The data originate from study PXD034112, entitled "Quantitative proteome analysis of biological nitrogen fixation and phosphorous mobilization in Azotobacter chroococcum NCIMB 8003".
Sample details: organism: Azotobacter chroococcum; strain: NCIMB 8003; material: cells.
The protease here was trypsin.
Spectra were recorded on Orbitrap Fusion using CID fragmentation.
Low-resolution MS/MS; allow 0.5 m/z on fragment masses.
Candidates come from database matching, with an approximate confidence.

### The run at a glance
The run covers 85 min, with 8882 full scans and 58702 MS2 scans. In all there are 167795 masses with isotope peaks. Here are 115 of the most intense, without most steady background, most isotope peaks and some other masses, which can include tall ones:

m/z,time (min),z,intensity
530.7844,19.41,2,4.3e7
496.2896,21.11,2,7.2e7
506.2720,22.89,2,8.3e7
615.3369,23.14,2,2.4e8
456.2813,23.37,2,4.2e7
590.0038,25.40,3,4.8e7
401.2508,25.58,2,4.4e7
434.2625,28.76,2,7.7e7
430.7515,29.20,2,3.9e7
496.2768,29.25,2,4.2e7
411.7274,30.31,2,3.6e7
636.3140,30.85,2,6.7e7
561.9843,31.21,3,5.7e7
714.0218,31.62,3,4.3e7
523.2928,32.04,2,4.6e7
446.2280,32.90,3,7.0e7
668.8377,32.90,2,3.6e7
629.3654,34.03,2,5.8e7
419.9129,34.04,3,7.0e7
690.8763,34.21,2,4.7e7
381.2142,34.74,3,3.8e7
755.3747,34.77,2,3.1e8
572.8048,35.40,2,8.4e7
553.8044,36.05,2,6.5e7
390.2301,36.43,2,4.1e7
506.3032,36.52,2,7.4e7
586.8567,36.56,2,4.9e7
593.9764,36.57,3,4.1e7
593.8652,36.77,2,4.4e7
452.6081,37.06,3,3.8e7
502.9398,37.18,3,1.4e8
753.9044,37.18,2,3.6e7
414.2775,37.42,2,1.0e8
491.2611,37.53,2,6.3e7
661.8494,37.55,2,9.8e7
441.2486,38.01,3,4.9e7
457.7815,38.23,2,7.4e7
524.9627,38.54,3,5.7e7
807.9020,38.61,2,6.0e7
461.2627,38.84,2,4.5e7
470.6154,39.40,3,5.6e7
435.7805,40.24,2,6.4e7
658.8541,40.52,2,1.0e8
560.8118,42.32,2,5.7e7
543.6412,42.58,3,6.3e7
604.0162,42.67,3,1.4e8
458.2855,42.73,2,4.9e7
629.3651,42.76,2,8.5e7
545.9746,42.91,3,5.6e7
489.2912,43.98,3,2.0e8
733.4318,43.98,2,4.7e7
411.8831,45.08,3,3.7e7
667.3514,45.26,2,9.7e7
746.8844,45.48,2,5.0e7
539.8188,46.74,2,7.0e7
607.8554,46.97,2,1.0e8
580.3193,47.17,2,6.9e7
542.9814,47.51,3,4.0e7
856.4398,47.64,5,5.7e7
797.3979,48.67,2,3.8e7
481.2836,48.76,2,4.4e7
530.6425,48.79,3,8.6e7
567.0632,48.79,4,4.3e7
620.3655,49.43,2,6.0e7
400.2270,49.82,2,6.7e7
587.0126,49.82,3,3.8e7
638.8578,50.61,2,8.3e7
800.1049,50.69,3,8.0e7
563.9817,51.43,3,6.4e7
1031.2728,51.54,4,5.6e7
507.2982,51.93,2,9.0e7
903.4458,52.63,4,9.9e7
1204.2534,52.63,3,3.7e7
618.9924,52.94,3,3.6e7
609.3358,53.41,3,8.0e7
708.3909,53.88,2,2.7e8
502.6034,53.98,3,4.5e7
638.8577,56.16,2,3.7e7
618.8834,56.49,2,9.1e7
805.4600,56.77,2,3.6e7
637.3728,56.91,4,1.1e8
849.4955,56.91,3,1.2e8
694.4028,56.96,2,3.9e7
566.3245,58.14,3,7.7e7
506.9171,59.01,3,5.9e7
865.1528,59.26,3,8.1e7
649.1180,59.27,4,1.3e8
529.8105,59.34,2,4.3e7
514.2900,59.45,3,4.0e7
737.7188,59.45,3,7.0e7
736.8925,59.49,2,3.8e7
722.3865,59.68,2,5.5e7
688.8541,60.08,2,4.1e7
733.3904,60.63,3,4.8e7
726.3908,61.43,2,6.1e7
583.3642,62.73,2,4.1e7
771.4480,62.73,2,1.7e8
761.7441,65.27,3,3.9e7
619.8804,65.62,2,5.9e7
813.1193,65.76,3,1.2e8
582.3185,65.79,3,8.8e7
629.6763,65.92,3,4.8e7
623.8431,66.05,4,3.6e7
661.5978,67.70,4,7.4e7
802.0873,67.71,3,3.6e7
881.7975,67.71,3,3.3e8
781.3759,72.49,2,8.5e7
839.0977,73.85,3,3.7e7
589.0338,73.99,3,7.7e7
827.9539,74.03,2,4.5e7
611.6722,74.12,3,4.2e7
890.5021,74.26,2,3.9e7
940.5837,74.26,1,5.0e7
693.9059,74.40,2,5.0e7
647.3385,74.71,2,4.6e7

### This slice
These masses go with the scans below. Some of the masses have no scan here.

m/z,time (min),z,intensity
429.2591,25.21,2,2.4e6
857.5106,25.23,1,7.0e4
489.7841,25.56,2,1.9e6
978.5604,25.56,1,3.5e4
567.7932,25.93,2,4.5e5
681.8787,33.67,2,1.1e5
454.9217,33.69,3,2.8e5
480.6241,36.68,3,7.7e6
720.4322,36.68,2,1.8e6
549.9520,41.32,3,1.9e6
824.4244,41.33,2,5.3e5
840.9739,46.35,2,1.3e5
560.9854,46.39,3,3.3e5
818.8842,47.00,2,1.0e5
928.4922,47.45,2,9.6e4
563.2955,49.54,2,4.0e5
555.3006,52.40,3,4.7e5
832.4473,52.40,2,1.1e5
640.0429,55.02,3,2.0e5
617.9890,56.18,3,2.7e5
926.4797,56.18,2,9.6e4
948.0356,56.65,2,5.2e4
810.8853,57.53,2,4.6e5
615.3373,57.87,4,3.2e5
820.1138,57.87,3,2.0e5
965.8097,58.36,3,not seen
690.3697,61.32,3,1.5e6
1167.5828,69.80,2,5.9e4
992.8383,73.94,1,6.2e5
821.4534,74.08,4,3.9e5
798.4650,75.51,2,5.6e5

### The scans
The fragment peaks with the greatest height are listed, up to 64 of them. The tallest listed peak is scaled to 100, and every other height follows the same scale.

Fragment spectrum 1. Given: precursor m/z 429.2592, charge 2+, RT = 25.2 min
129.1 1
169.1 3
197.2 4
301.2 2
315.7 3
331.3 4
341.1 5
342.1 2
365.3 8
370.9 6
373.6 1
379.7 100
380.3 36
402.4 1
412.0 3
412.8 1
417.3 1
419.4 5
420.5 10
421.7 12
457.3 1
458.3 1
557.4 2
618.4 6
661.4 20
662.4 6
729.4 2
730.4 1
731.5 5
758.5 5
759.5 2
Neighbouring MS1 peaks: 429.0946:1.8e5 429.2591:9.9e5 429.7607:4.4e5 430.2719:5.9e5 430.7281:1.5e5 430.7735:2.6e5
What each peak is: 301.2 y3; 661.4 y6; 331.3 y6(2+); 758.5 y7; 379.7 y7(2+); 197.2 b2; 557.4 b5; 129.1 y1-H2O; 169.1 a2; 420.5 precursor-H2O(2+); 662.4 y6 M+1; 759.5 y7 M+1
Best hit: VPGFRPGK
Conf.: very high

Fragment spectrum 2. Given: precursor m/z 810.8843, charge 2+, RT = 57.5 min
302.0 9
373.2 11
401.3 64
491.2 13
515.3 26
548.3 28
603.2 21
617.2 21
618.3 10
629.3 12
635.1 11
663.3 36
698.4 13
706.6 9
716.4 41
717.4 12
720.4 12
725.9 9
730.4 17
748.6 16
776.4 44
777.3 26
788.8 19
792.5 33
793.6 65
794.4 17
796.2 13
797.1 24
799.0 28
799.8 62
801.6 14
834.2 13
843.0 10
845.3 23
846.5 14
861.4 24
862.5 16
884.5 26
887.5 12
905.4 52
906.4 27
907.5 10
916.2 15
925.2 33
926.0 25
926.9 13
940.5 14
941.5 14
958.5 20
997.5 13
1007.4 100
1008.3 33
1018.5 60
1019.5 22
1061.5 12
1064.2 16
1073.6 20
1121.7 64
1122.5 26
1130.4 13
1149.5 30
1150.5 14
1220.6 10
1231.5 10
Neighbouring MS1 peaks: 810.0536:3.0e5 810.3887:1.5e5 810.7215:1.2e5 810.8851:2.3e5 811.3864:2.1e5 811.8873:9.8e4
What each peak is: 491.2 y4; 548.3 y5; 663.3 y6; 776.4 y7; 905.4 y8; 1018.5 y9; 1149.5 y10; 1220.6 y11; 725.9 y13(2+); 401.3 b4; 603.2 b6; 716.4 b7; 845.3 b8; 958.5 b9; 1073.6 b10; 1130.4 b11; 1231.5 b12; 698.4 b7-H2O; 940.5 b9-H2O; 373.2 a4 or y3-NH3; 717.4 b7 M+1; 777.3 y7 M+1; 846.5 b8 M+1; 906.4 y8 M+1; 1019.5 y9 M+1; 1150.5 y10 M+1
Best hit: AVDDAMLELDGTENK
Conf.: very high

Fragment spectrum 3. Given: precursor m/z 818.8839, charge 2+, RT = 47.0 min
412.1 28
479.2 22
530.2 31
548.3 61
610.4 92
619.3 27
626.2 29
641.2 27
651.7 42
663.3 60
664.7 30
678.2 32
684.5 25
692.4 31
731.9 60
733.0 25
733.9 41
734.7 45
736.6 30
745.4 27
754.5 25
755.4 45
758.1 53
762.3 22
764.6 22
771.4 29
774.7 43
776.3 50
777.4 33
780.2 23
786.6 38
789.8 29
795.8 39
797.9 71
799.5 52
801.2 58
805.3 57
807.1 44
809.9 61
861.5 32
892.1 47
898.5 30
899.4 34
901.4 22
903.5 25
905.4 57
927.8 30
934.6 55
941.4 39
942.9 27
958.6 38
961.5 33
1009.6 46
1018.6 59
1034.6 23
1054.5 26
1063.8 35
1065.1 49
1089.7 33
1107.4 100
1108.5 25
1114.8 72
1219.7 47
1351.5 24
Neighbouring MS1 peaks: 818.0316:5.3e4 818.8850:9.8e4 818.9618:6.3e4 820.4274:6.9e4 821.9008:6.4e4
Relative to scan 2, the neutral mass is about 16.00 Da heavier. The peaks in common include scan 2's y5, y6, y7, y8 and y9. Moved by the same mass, divided by the ion's charge: that scan's y13(2+) to 733.9.
What each peak is: 548.3 y5; 663.3 y6; 776.3 y7; 905.4 y8; 1018.6 y9; 1351.5 y12; 733.9 y13(2+); 809.9 precursor-H2O(2+)
Best hit: AVDDAM(+15.99)LELDGTENK
Conf.: very high

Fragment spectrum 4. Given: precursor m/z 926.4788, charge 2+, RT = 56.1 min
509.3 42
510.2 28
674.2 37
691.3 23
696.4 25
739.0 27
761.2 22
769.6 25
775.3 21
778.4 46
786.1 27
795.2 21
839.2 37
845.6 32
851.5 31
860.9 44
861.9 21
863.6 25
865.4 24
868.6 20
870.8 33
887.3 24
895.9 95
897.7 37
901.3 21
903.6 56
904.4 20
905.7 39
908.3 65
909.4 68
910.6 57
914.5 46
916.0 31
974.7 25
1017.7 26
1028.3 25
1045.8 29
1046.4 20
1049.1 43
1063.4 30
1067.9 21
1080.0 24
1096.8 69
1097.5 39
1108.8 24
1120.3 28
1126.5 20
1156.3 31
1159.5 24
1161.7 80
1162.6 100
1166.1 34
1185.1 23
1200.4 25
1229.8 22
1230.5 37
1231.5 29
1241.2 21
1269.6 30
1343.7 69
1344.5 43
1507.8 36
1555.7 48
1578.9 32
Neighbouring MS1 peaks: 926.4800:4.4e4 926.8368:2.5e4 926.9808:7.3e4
What each peak is: 509.3 y4; 1161.7 y10; 696.4 y12(2+); 691.3 b6; 1159.5 b10; 1230.5 b11; 1343.7 b12; 1231.5 b11 M+1; 1344.5 b12 M+1
Best hit: AIIYDDPAHYAIYAQK
Conf.: high

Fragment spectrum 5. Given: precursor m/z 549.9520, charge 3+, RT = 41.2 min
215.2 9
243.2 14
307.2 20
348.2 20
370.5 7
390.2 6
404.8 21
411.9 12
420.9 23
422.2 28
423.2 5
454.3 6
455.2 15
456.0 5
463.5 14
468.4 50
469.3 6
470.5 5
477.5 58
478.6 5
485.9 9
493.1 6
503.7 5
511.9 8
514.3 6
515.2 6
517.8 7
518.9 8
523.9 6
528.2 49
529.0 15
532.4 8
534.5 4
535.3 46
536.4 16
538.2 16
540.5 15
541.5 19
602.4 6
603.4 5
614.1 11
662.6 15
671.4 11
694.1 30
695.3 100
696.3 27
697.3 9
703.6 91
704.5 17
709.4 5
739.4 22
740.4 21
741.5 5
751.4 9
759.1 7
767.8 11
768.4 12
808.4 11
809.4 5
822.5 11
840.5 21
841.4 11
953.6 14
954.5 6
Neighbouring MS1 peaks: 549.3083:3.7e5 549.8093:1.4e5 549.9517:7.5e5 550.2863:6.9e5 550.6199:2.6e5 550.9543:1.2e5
What each peak is: 307.2 y2; 422.2 y3; 535.3 y4; 695.3 y5; 348.2 y5(2+); 808.4 y6; 404.8 y6(2+); 455.2 y7(2+); 541.5 y9(2+); 703.6 y12(2+); 767.8 y13(2+); 243.2 b2; 739.4 b7; 840.5 b8; 420.9 b8(2+); 953.6 b9; 477.5 b9(2+); 614.1 b11(2+); 671.4 b12(2+); 751.4 b13(2+); 532.4 y9-H2O(2+); 822.5 b8-H2O; 411.9 b8-H2O(2+); 468.4 b9-H2O(2+); 215.2 a2; 423.2 y3 M+1; 536.4 y4 M+1; 696.3 y5 M+1; 809.4 y6 M+1; 841.4 b8 M+1; 954.5 b9 M+1
Best hit: LEARPTATLC(+57.02)IDC(+57.02)K
Conf.: very high

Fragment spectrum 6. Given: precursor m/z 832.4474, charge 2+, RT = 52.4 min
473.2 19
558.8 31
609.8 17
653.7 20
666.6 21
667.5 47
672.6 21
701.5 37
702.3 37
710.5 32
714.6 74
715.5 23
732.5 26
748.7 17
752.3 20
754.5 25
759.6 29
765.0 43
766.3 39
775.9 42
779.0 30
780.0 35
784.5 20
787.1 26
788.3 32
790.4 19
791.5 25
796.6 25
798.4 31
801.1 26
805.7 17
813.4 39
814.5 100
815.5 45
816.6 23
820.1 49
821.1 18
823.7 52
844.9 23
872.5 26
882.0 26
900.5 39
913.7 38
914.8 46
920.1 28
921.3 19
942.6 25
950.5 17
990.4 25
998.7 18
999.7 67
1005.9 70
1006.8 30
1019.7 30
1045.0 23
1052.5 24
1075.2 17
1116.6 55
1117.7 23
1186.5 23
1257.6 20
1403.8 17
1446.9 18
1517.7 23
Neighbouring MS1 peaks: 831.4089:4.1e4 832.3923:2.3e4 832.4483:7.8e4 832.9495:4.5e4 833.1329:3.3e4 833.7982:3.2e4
What each peak is: 714.6 y6; 900.5 y8; 1116.6 y10; 558.8 y10(2+); 1403.8 y13; 775.9 y14(2+); 950.5 b9; 1446.9 b13; 1517.7 b14; 759.6 b14(2+); 823.7 precursor-H2O(2+); 715.5 y6 M+1; 1117.7 y10 M+1
Best hit: LFATDSEADLRNIAK
Conf.: very high

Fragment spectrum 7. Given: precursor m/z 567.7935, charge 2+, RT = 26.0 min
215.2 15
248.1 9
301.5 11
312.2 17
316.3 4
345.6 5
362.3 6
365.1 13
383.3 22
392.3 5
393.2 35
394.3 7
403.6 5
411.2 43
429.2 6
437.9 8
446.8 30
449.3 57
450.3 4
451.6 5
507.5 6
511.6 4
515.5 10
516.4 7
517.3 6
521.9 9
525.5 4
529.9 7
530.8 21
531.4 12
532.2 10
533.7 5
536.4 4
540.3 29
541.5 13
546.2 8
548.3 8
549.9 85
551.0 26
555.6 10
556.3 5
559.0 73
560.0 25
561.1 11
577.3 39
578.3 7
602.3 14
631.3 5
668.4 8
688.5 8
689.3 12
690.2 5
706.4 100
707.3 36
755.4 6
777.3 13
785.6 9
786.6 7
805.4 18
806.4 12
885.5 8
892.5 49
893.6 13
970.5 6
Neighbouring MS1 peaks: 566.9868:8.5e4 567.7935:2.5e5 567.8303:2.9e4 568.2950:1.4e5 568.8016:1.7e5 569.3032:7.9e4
What each peak is: 248.1 y2; 362.3 y3; 449.3 y4; 577.3 y5; 706.4 y6; 805.4 y7; 892.5 y8; 446.8 y8(2+); 429.2 b4; 312.2 b3-H2O; 411.2 b4-H2O; 540.3 b5-H2O; 668.4 b6-H2O; 755.4 b7-H2O; 970.5 b9-H2O; 215.2 a2; 559.0 precursor-H2O(2+); 450.3 y4 M+1; 541.5 b5-H2O M+1; 578.3 y5 M+1; 707.3 y6 M+1; 806.4 y7 M+1; 893.6 y8 M+1
Best hit: ELSVEQSNTK
Conf.: very high

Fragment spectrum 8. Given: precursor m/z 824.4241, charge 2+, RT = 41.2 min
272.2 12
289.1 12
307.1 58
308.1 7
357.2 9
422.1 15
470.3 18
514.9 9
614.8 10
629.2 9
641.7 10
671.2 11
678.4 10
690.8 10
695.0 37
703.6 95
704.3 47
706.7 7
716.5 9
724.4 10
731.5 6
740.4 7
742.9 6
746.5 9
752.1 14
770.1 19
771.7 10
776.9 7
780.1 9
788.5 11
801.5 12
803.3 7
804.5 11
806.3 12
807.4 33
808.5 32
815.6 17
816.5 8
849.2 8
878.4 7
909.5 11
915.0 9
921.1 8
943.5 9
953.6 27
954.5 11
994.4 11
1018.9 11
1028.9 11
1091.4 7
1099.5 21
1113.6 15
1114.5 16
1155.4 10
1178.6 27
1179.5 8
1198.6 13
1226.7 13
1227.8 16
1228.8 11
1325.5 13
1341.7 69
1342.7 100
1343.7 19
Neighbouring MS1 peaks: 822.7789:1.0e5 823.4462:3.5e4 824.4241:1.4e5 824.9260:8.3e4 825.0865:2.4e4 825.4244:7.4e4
The same neutral mass as scan 5, at another charge and at about the same time. Recurring here: scan 5's b9, y2, y3 and y12(2+).
What each peak is: 307.1 y2; 422.1 y3; 909.5 y7; 1178.6 y10; 703.6 y12(2+); 470.3 b4; 953.6 b9; 1113.6 b10; 1226.7 b11; 1341.7 b12; 289.1 y2-H2O; 678.4 y5-NH3; 1198.6 a11; 815.6 precursor-H2O(2+); 954.5 b9 M+1; 1179.5 y10 M+1
Best hit: LEARPTATLC(+57.02)IDC(+57.02)K
Conf.: very high

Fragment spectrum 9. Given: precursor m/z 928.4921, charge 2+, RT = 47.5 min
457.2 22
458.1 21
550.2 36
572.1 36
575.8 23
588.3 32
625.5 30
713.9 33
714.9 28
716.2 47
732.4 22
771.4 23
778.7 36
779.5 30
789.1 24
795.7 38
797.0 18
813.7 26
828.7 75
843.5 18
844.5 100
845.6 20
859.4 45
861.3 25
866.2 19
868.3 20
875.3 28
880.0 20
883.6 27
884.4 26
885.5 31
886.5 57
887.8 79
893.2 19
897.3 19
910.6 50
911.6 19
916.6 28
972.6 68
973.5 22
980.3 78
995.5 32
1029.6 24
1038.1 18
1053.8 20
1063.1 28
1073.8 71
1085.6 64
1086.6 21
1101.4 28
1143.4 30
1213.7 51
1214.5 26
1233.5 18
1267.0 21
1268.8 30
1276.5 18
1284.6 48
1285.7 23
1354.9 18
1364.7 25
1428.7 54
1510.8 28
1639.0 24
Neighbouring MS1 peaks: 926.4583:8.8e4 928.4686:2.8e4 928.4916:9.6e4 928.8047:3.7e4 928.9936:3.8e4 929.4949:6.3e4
What each peak is: 588.3 y5; 716.2 y6; 844.5 y7; 972.6 y8; 1085.6 y9; 1213.7 y10; 1284.6 y11; 1428.7 y13; 828.7 y15(2+); 893.2 y16(2+); 572.1 b6; 771.4 b8; 1268.8 b12; 1510.8 b14; 1364.7 b13-NH3; 457.2 a5 or y4-H2O; 1639.0 b15 or y15-NH3; 845.6 y7 M+1; 973.5 y8 M+1; 1086.6 y9 M+1; 1214.5 y10 M+1; 1285.7 y11 M+1
Best hit: AEVQGSAQLQQQLEQAK
Conf.: low
Also possible: AEVQGSAQIQQQLEQAK (low)

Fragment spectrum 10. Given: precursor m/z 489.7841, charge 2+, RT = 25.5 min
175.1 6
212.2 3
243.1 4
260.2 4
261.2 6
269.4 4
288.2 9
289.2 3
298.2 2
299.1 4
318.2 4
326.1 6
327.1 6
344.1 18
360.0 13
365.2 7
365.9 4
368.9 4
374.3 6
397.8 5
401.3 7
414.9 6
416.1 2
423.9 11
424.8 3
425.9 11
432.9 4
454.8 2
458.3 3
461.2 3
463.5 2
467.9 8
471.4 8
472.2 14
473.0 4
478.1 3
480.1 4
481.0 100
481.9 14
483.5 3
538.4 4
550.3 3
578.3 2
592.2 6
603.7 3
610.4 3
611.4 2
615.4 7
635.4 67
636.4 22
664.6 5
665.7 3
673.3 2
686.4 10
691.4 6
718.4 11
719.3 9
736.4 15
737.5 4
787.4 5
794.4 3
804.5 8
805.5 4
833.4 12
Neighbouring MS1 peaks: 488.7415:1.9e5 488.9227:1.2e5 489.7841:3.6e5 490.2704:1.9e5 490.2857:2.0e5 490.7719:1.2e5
What each peak is: 175.1 y1; 288.2 y2; 401.3 y3; 538.4 y4; 635.4 y5; 736.4 y6; 243.1 b3; 344.1 b4; 578.3 b6; 691.4 b7; 804.5 b8; 718.4 y6-H2O; 423.9 y7-H2O(2+); 326.1 b4-H2O; 327.1 b4-NH3; 673.3 b7-H2O; 787.4 b8-NH3; 550.3 a6; 481.0 precursor-H2O(2+); 636.4 y5 M+1; 737.5 y6 M+1; 805.5 b8 M+1
Best hit: GGQTPHILR
Conf.: very high

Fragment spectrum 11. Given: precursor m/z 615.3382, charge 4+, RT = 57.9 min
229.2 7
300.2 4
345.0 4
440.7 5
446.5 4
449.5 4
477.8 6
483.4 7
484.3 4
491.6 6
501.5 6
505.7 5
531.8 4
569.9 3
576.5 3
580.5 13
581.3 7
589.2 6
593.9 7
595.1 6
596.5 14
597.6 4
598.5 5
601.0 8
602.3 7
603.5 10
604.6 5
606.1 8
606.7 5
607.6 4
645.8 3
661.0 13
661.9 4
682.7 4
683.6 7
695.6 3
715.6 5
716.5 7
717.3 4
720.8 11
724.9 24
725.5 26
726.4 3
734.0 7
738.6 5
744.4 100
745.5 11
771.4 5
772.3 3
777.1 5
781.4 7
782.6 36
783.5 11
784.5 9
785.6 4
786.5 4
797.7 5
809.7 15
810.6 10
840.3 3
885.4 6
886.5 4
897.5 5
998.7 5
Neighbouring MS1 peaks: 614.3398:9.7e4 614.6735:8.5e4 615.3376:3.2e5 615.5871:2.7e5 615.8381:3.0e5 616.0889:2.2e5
What each peak is: 596.5 y9(2+); 661.0 y10(2+); 724.9 y11(2+); 809.7 y13(2+); 720.8 y18(3+); 744.4 y19(3+); 782.6 y20(3+); 229.2 b2; 300.2 b3; 598.5 b6; 897.5 b9; 569.9 b11(2+); 580.5 b6-H2O
Best hit: LDALKGNQGLQEELEFEQKLR
Conf.: very high

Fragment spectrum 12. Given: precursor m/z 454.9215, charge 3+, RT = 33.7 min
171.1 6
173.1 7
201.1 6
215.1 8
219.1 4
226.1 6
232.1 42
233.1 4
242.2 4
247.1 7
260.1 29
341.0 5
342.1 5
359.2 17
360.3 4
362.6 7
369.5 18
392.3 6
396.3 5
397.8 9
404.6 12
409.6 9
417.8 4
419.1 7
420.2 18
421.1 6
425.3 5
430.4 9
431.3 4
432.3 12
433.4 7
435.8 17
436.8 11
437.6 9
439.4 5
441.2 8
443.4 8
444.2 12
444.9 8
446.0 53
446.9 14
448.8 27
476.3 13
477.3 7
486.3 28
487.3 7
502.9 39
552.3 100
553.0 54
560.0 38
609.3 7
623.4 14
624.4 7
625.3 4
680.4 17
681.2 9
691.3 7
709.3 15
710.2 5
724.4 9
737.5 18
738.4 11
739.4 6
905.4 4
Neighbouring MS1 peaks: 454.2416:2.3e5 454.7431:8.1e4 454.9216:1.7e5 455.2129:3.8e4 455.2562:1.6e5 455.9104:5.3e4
What each peak is: 486.3 y4; 623.4 y5; 680.4 y6; 404.6 y7(2+); 905.4 y8; 502.9 y9(2+); 552.3 y10(2+); 260.1 b2; 359.2 b3; 439.4 b8(2+); 242.2 b2-H2O; 430.4 b8-H2O(2+); 232.1 a2; 360.3 b3 M+1; 487.3 y4 M+1; 624.4 y5 M+1; 681.2 y6 M+1
Best hit: C(+57.02)VVVPQGHPLTR
Conf.: very high

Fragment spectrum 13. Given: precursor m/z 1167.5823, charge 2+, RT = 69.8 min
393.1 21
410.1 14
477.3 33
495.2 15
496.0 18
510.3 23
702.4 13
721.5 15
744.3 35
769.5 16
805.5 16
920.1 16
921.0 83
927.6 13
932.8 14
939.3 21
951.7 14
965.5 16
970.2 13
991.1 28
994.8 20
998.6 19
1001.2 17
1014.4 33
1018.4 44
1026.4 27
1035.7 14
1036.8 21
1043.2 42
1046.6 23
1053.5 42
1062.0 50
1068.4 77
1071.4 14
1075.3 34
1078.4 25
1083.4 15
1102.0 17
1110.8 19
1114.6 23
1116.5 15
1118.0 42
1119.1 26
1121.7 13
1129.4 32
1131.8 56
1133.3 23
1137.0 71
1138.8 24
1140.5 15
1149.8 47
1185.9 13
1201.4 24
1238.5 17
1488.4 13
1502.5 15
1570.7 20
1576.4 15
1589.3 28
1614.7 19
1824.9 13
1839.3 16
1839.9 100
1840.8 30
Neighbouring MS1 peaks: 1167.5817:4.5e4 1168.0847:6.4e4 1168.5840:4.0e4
What each peak is: 510.3 y4; 744.3 y6; 1614.7 y14; 1839.9 y17; 970.2 y18(2+); 495.2 b5; 1824.9 b18; 477.3 b5-H2O; 702.4 b8-H2O; 1116.5 b12-H2O; 1068.4 y20(2+) or y9-NH3; 1840.8 y17 M+1
Best hit: QAPVVPGAPTSEDEIVSFGDYR
Conf.: moderate

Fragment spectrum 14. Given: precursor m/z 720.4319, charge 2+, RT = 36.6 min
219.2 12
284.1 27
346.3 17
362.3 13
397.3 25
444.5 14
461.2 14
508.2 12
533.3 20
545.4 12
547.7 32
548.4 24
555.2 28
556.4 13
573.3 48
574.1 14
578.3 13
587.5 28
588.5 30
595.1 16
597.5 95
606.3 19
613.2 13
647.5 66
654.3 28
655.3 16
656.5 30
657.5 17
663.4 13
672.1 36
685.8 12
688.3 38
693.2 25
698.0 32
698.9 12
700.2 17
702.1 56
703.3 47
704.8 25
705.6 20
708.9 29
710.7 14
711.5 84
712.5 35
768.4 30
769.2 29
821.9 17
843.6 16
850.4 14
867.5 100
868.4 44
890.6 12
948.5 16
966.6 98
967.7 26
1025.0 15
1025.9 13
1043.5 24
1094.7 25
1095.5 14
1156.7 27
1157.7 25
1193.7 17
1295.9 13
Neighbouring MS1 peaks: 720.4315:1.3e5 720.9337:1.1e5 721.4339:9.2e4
What each peak is: 284.1 y2; 397.3 y3; 654.3 y5; 768.4 y6; 867.5 y7; 966.6 y8; 1094.7 y9; 547.7 y9(2+); 1193.7 y10; 597.5 y10(2+); 346.3 b3; 573.3 b5; 1043.5 b9; 1156.7 b10; 850.4 y7-NH3; 948.5 y8-H2O; 219.2 a2; 545.4 a5; 711.5 precursor-H2O(2+); 655.3 y5 M+1; 868.4 y7 M+1; 967.7 y8 M+1; 1095.5 y9 M+1; 1157.7 b10 M+1
Best hit: FVVKVVNQELHK
Conf.: very high

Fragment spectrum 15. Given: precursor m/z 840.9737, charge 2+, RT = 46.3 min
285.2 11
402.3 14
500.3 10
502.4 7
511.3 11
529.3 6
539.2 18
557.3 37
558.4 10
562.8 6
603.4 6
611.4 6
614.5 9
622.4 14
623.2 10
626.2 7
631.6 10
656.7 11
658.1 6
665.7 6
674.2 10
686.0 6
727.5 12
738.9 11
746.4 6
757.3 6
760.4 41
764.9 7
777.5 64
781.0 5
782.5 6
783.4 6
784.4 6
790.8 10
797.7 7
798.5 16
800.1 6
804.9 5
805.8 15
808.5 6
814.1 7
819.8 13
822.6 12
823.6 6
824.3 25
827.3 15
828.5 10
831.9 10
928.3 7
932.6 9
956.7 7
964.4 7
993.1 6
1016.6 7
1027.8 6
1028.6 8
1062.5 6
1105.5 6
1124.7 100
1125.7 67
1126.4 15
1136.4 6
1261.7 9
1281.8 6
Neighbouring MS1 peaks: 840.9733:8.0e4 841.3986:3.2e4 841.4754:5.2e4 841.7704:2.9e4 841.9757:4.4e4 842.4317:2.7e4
What each peak is: 402.3 y4; 614.5 y6; 727.5 y7; 828.5 y8; 956.7 y9; 1124.7 y11; 562.8 y11(2+); 1261.7 y12; 631.6 y12(2+); 738.9 y14(2+); 557.3 b5; 622.4 y12-H2O(2+); 539.2 b5-H2O; 529.3 a5; 626.2 a6; 831.9 precursor-H2O(2+); 558.4 b5 M+1; 1125.7 y11 M+1
Best hit: FGSQHPAQTLLVAGVR
Conf.: very high

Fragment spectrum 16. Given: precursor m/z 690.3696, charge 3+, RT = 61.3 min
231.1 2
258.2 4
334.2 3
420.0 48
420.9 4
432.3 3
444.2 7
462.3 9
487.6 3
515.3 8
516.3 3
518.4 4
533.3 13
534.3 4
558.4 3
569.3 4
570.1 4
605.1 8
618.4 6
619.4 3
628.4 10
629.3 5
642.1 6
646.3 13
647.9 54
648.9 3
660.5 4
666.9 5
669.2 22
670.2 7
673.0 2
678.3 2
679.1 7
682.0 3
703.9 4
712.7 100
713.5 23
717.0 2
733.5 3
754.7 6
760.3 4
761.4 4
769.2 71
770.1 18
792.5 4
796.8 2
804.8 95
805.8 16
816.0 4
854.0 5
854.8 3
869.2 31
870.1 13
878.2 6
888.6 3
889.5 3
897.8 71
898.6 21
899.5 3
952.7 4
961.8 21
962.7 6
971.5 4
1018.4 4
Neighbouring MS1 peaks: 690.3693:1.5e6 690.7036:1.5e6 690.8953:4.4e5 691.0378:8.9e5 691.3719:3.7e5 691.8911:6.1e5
What each peak is: 432.3 y3; 605.1 y10(2+); 669.2 y11(2+); 712.7 y12(2+); 769.2 y13(2+); 804.8 y14(2+); 869.2 y15(2+); 897.8 y16(2+); 647.9 y17(3+); 462.3 b5; 533.3 b6; 646.3 b7; 733.5 b8; 258.2 b3-H2O; 444.2 b5-H2O; 515.3 b6-H2O; 628.4 b7-H2O; 516.3 b6-H2O M+1; 534.3 b6 M+1; 629.3 b7-H2O M+1
Best hit: AGFGEAISQAYTITVKQER
Conf.: very high

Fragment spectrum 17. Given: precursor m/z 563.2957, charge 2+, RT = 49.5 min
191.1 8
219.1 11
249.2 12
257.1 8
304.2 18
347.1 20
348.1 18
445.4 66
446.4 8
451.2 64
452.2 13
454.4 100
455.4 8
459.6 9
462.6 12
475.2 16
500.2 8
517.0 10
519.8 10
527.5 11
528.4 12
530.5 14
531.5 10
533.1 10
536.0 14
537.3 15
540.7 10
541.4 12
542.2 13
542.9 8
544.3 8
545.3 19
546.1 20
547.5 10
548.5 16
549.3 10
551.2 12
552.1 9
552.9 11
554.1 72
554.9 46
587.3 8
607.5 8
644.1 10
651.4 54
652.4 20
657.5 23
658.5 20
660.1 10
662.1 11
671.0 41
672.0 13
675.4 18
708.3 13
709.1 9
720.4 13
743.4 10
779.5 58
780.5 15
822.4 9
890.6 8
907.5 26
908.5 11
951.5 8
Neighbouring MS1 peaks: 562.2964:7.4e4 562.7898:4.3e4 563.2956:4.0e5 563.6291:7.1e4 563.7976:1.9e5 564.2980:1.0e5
What each peak is: 304.2 y2; 451.2 y3; 651.4 y5; 779.5 y6; 907.5 y7; 454.4 y7(2+); 219.1 b2; 347.1 b3; 475.2 b4; 675.4 b6; 822.4 b7; 951.5 b8; 890.6 y7-NH3; 445.4 y7-H2O(2+); 544.3 b5-H2O; 191.1 a2; 554.1 precursor-H2O(2+); 452.2 y3 M+1; 652.4 y5 M+1; 780.5 y6 M+1; 908.5 y7 M+1
Best hit: AFQQSLFER
Conf.: very high

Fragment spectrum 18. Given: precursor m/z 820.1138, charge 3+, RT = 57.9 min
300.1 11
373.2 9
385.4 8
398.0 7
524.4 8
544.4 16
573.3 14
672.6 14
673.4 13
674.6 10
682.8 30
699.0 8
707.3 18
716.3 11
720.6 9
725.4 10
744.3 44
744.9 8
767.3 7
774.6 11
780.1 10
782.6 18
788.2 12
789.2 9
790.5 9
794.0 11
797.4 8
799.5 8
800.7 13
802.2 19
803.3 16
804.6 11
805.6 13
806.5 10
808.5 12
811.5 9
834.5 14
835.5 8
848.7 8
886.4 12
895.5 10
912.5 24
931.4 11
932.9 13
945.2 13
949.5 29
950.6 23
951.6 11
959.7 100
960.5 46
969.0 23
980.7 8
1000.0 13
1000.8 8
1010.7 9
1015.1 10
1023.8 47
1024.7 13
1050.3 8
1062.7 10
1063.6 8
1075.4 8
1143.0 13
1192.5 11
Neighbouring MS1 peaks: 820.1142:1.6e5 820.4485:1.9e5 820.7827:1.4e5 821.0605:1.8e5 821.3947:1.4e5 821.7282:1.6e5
The same neutral mass as scan 11, in a different charge state and at about the same time. Recurring here: scan 11's b3, y18(3+), y19(3+) and y20(3+).
What each peak is: 544.4 y4; 949.5 y7; 1062.7 y8; 959.7 y16(2+); 1023.8 y17(2+); 682.8 y17(3+); 720.6 y18(3+); 744.3 y19(3+); 782.6 y20(3+); 300.1 b3; 1010.7 b10; 699.0 b13(2+); 524.4 b5-NH3; 931.4 y7-H2O or y15(2+); 1063.6 y8 M+1
Best hit: LDALKGNQGLQEELEFEQKLR
Conf.: very high

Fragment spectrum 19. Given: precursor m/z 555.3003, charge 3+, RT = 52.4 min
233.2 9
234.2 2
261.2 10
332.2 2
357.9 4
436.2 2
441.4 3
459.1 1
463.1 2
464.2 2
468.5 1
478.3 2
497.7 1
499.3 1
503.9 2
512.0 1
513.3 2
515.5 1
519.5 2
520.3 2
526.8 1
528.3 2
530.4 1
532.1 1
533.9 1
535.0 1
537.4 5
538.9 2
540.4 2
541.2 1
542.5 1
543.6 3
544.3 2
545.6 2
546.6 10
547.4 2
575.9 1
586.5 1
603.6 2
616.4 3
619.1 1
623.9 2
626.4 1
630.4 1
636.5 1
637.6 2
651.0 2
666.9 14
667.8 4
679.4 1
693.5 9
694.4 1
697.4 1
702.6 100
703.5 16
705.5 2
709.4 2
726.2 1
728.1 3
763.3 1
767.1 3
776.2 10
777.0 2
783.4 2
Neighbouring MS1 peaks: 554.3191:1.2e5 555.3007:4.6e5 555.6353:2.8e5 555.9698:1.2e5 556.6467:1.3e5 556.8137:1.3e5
What each peak is: 357.9 y6(2+); 616.4 y11(2+); 666.9 y12(2+); 702.6 y13(2+); 776.2 y14(2+); 261.2 b2; 332.2 b3; 693.5 y13-H2O(2+); 233.2 a2
Best hit: LFATDSEADLRNIAK
Conf.: high

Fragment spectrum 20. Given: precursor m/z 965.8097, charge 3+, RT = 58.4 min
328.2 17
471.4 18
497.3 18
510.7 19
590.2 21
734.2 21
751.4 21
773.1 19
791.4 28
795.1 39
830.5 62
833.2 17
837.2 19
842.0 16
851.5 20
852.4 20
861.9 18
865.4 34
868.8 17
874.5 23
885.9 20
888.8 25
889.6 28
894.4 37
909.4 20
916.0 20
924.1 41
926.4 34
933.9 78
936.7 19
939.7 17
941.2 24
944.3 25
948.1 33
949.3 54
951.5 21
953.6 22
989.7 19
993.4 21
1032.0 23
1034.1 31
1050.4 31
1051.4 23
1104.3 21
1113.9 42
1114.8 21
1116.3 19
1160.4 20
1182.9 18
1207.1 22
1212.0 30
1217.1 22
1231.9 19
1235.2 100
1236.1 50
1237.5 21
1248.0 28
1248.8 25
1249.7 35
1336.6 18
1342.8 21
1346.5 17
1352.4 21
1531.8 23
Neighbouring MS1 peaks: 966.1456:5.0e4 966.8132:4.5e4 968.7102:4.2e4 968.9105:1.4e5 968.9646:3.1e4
What each peak is: 993.4 y9; 497.3 y9(2+); 1050.4 y10; 889.6 y17(2+); 1032.0 y20(2+); 1113.9 y21(2+); 1235.2 y23(2+); 894.4 y25(3+); 328.2 b3; 833.2 b7; 989.7 b9; 1248.0 b23(2+); 1346.5 b25(2+); 773.1 b14(2+) or y7; 830.5 y8 or b15(2+); 1051.4 y10 M+1
Best hit: DVLVNEYGVEGNRVDSVGYGESRPVAD
Conf.: high

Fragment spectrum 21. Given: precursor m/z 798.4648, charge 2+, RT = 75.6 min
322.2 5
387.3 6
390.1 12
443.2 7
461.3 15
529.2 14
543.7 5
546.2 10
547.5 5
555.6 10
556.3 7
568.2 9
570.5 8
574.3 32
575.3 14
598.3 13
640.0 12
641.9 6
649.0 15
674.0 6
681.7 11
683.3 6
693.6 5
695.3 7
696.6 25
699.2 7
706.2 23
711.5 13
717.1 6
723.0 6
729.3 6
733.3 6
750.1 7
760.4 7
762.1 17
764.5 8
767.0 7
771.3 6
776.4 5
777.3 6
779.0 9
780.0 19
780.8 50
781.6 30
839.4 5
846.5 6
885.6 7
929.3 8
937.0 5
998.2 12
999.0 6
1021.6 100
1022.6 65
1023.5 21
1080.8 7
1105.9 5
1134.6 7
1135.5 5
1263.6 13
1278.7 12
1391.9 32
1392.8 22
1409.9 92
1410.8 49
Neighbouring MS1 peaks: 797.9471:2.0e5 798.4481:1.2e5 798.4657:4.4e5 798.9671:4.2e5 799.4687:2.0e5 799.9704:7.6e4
What each peak is: 387.3 y4; 885.6 y8; 598.3 b6; 711.5 b7; 839.4 b8; 1080.8 b10; 1409.9 b13; 693.6 b7-H2O; 1391.9 b13-H2O; 570.5 a6; 1278.7 b12-H2O or y12-NH3; 1410.8 b13 M+1
Best hit: TQAALLLQQLESLPA
Conf.: high

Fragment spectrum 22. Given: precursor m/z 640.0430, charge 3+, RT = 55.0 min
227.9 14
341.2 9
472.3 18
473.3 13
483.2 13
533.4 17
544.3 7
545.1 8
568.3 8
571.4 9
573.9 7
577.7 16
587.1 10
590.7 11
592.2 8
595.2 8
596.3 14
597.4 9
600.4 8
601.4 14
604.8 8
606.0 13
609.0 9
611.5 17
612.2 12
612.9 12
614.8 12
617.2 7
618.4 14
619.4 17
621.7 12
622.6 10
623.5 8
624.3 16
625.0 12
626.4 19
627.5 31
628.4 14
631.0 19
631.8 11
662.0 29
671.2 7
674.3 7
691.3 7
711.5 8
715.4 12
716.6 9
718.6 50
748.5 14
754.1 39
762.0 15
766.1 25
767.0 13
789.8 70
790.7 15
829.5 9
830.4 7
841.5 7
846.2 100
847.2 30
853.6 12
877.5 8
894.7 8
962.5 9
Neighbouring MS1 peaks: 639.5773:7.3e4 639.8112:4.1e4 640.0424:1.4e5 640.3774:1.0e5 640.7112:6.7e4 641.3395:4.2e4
What each peak is: 533.4 y10(2+); 611.5 y11(2+); 662.0 y12(2+); 718.6 y13(2+); 754.1 y14(2+); 789.8 y15(2+); 846.2 y16(2+); 227.9 b2; 341.2 b3; 483.2 b5; 596.3 b6; 853.6 b8
Best hit: VQLAALTRPPLTDGNVPR
Conf.: high

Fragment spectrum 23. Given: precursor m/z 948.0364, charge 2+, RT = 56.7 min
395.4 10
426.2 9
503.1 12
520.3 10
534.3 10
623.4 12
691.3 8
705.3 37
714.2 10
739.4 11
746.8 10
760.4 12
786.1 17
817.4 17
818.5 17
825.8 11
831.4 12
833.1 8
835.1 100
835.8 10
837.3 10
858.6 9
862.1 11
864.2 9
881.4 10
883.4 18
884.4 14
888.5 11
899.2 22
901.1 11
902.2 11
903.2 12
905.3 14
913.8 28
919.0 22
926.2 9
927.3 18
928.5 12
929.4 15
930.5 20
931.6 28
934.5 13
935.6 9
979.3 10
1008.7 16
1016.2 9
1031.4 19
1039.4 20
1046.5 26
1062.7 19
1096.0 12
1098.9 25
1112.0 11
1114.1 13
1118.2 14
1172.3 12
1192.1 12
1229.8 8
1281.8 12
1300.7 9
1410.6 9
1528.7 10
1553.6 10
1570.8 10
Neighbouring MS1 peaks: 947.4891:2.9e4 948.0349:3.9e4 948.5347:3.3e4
What each peak is: 503.1 y4; 691.3 y6; 1046.5 y10; 835.1 y15(2+); 831.4 b7-H2O; 888.5 b8-H2O
Best hit: LLPQLFHGAQVTSNEIK
Conf.: moderate

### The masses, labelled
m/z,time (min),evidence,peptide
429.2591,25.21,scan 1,VPGFRPGK
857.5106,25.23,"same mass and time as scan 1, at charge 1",VPGFRPGK
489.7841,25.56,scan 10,GGQTPHILR
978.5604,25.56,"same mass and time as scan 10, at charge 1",GGQTPHILR
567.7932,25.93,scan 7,ELSVEQSNTK
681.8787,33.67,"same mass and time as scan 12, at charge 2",C(+57.02)VVVPQGHPLTR
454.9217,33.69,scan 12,C(+57.02)VVVPQGHPLTR
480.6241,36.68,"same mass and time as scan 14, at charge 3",FVVKVVNQELHK
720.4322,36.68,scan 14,FVVKVVNQELHK
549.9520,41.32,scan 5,LEARPTATLC(+57.02)IDC(+57.02)K
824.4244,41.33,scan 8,LEARPTATLC(+57.02)IDC(+57.02)K
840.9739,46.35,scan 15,FGSQHPAQTLLVAGVR
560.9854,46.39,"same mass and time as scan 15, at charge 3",FGSQHPAQTLLVAGVR
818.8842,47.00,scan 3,AVDDAM(+15.99)LELDGTENK
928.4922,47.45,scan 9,AEVQGSAQLQQQLEQAK (I or L uncertain)
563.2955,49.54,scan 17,AFQQSLFER
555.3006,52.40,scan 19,LFATDSEADLRNIAK
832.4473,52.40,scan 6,LFATDSEADLRNIAK
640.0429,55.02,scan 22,VQLAALTRPPLTDGNVPR
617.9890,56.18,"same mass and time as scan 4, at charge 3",AIIYDDPAHYAIYAQK
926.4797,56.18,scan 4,AIIYDDPAHYAIYAQK
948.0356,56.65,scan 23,LLPQLFHGAQVTSNEIK (uncertain)
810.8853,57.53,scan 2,AVDDAMLELDGTENK
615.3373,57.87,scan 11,LDALKGNQGLQEELEFEQKLR
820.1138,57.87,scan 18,LDALKGNQGLQEELEFEQKLR
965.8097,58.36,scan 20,DVLVNEYGVEGNRVDSVGYGESRPVAD
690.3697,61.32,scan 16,AGFGEAISQAYTITVKQER
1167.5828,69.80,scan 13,QAPVVPGAPTSEDEIVSFGDYR (uncertain)
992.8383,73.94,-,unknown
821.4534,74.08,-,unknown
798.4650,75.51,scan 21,TQAALLLQQLESLPA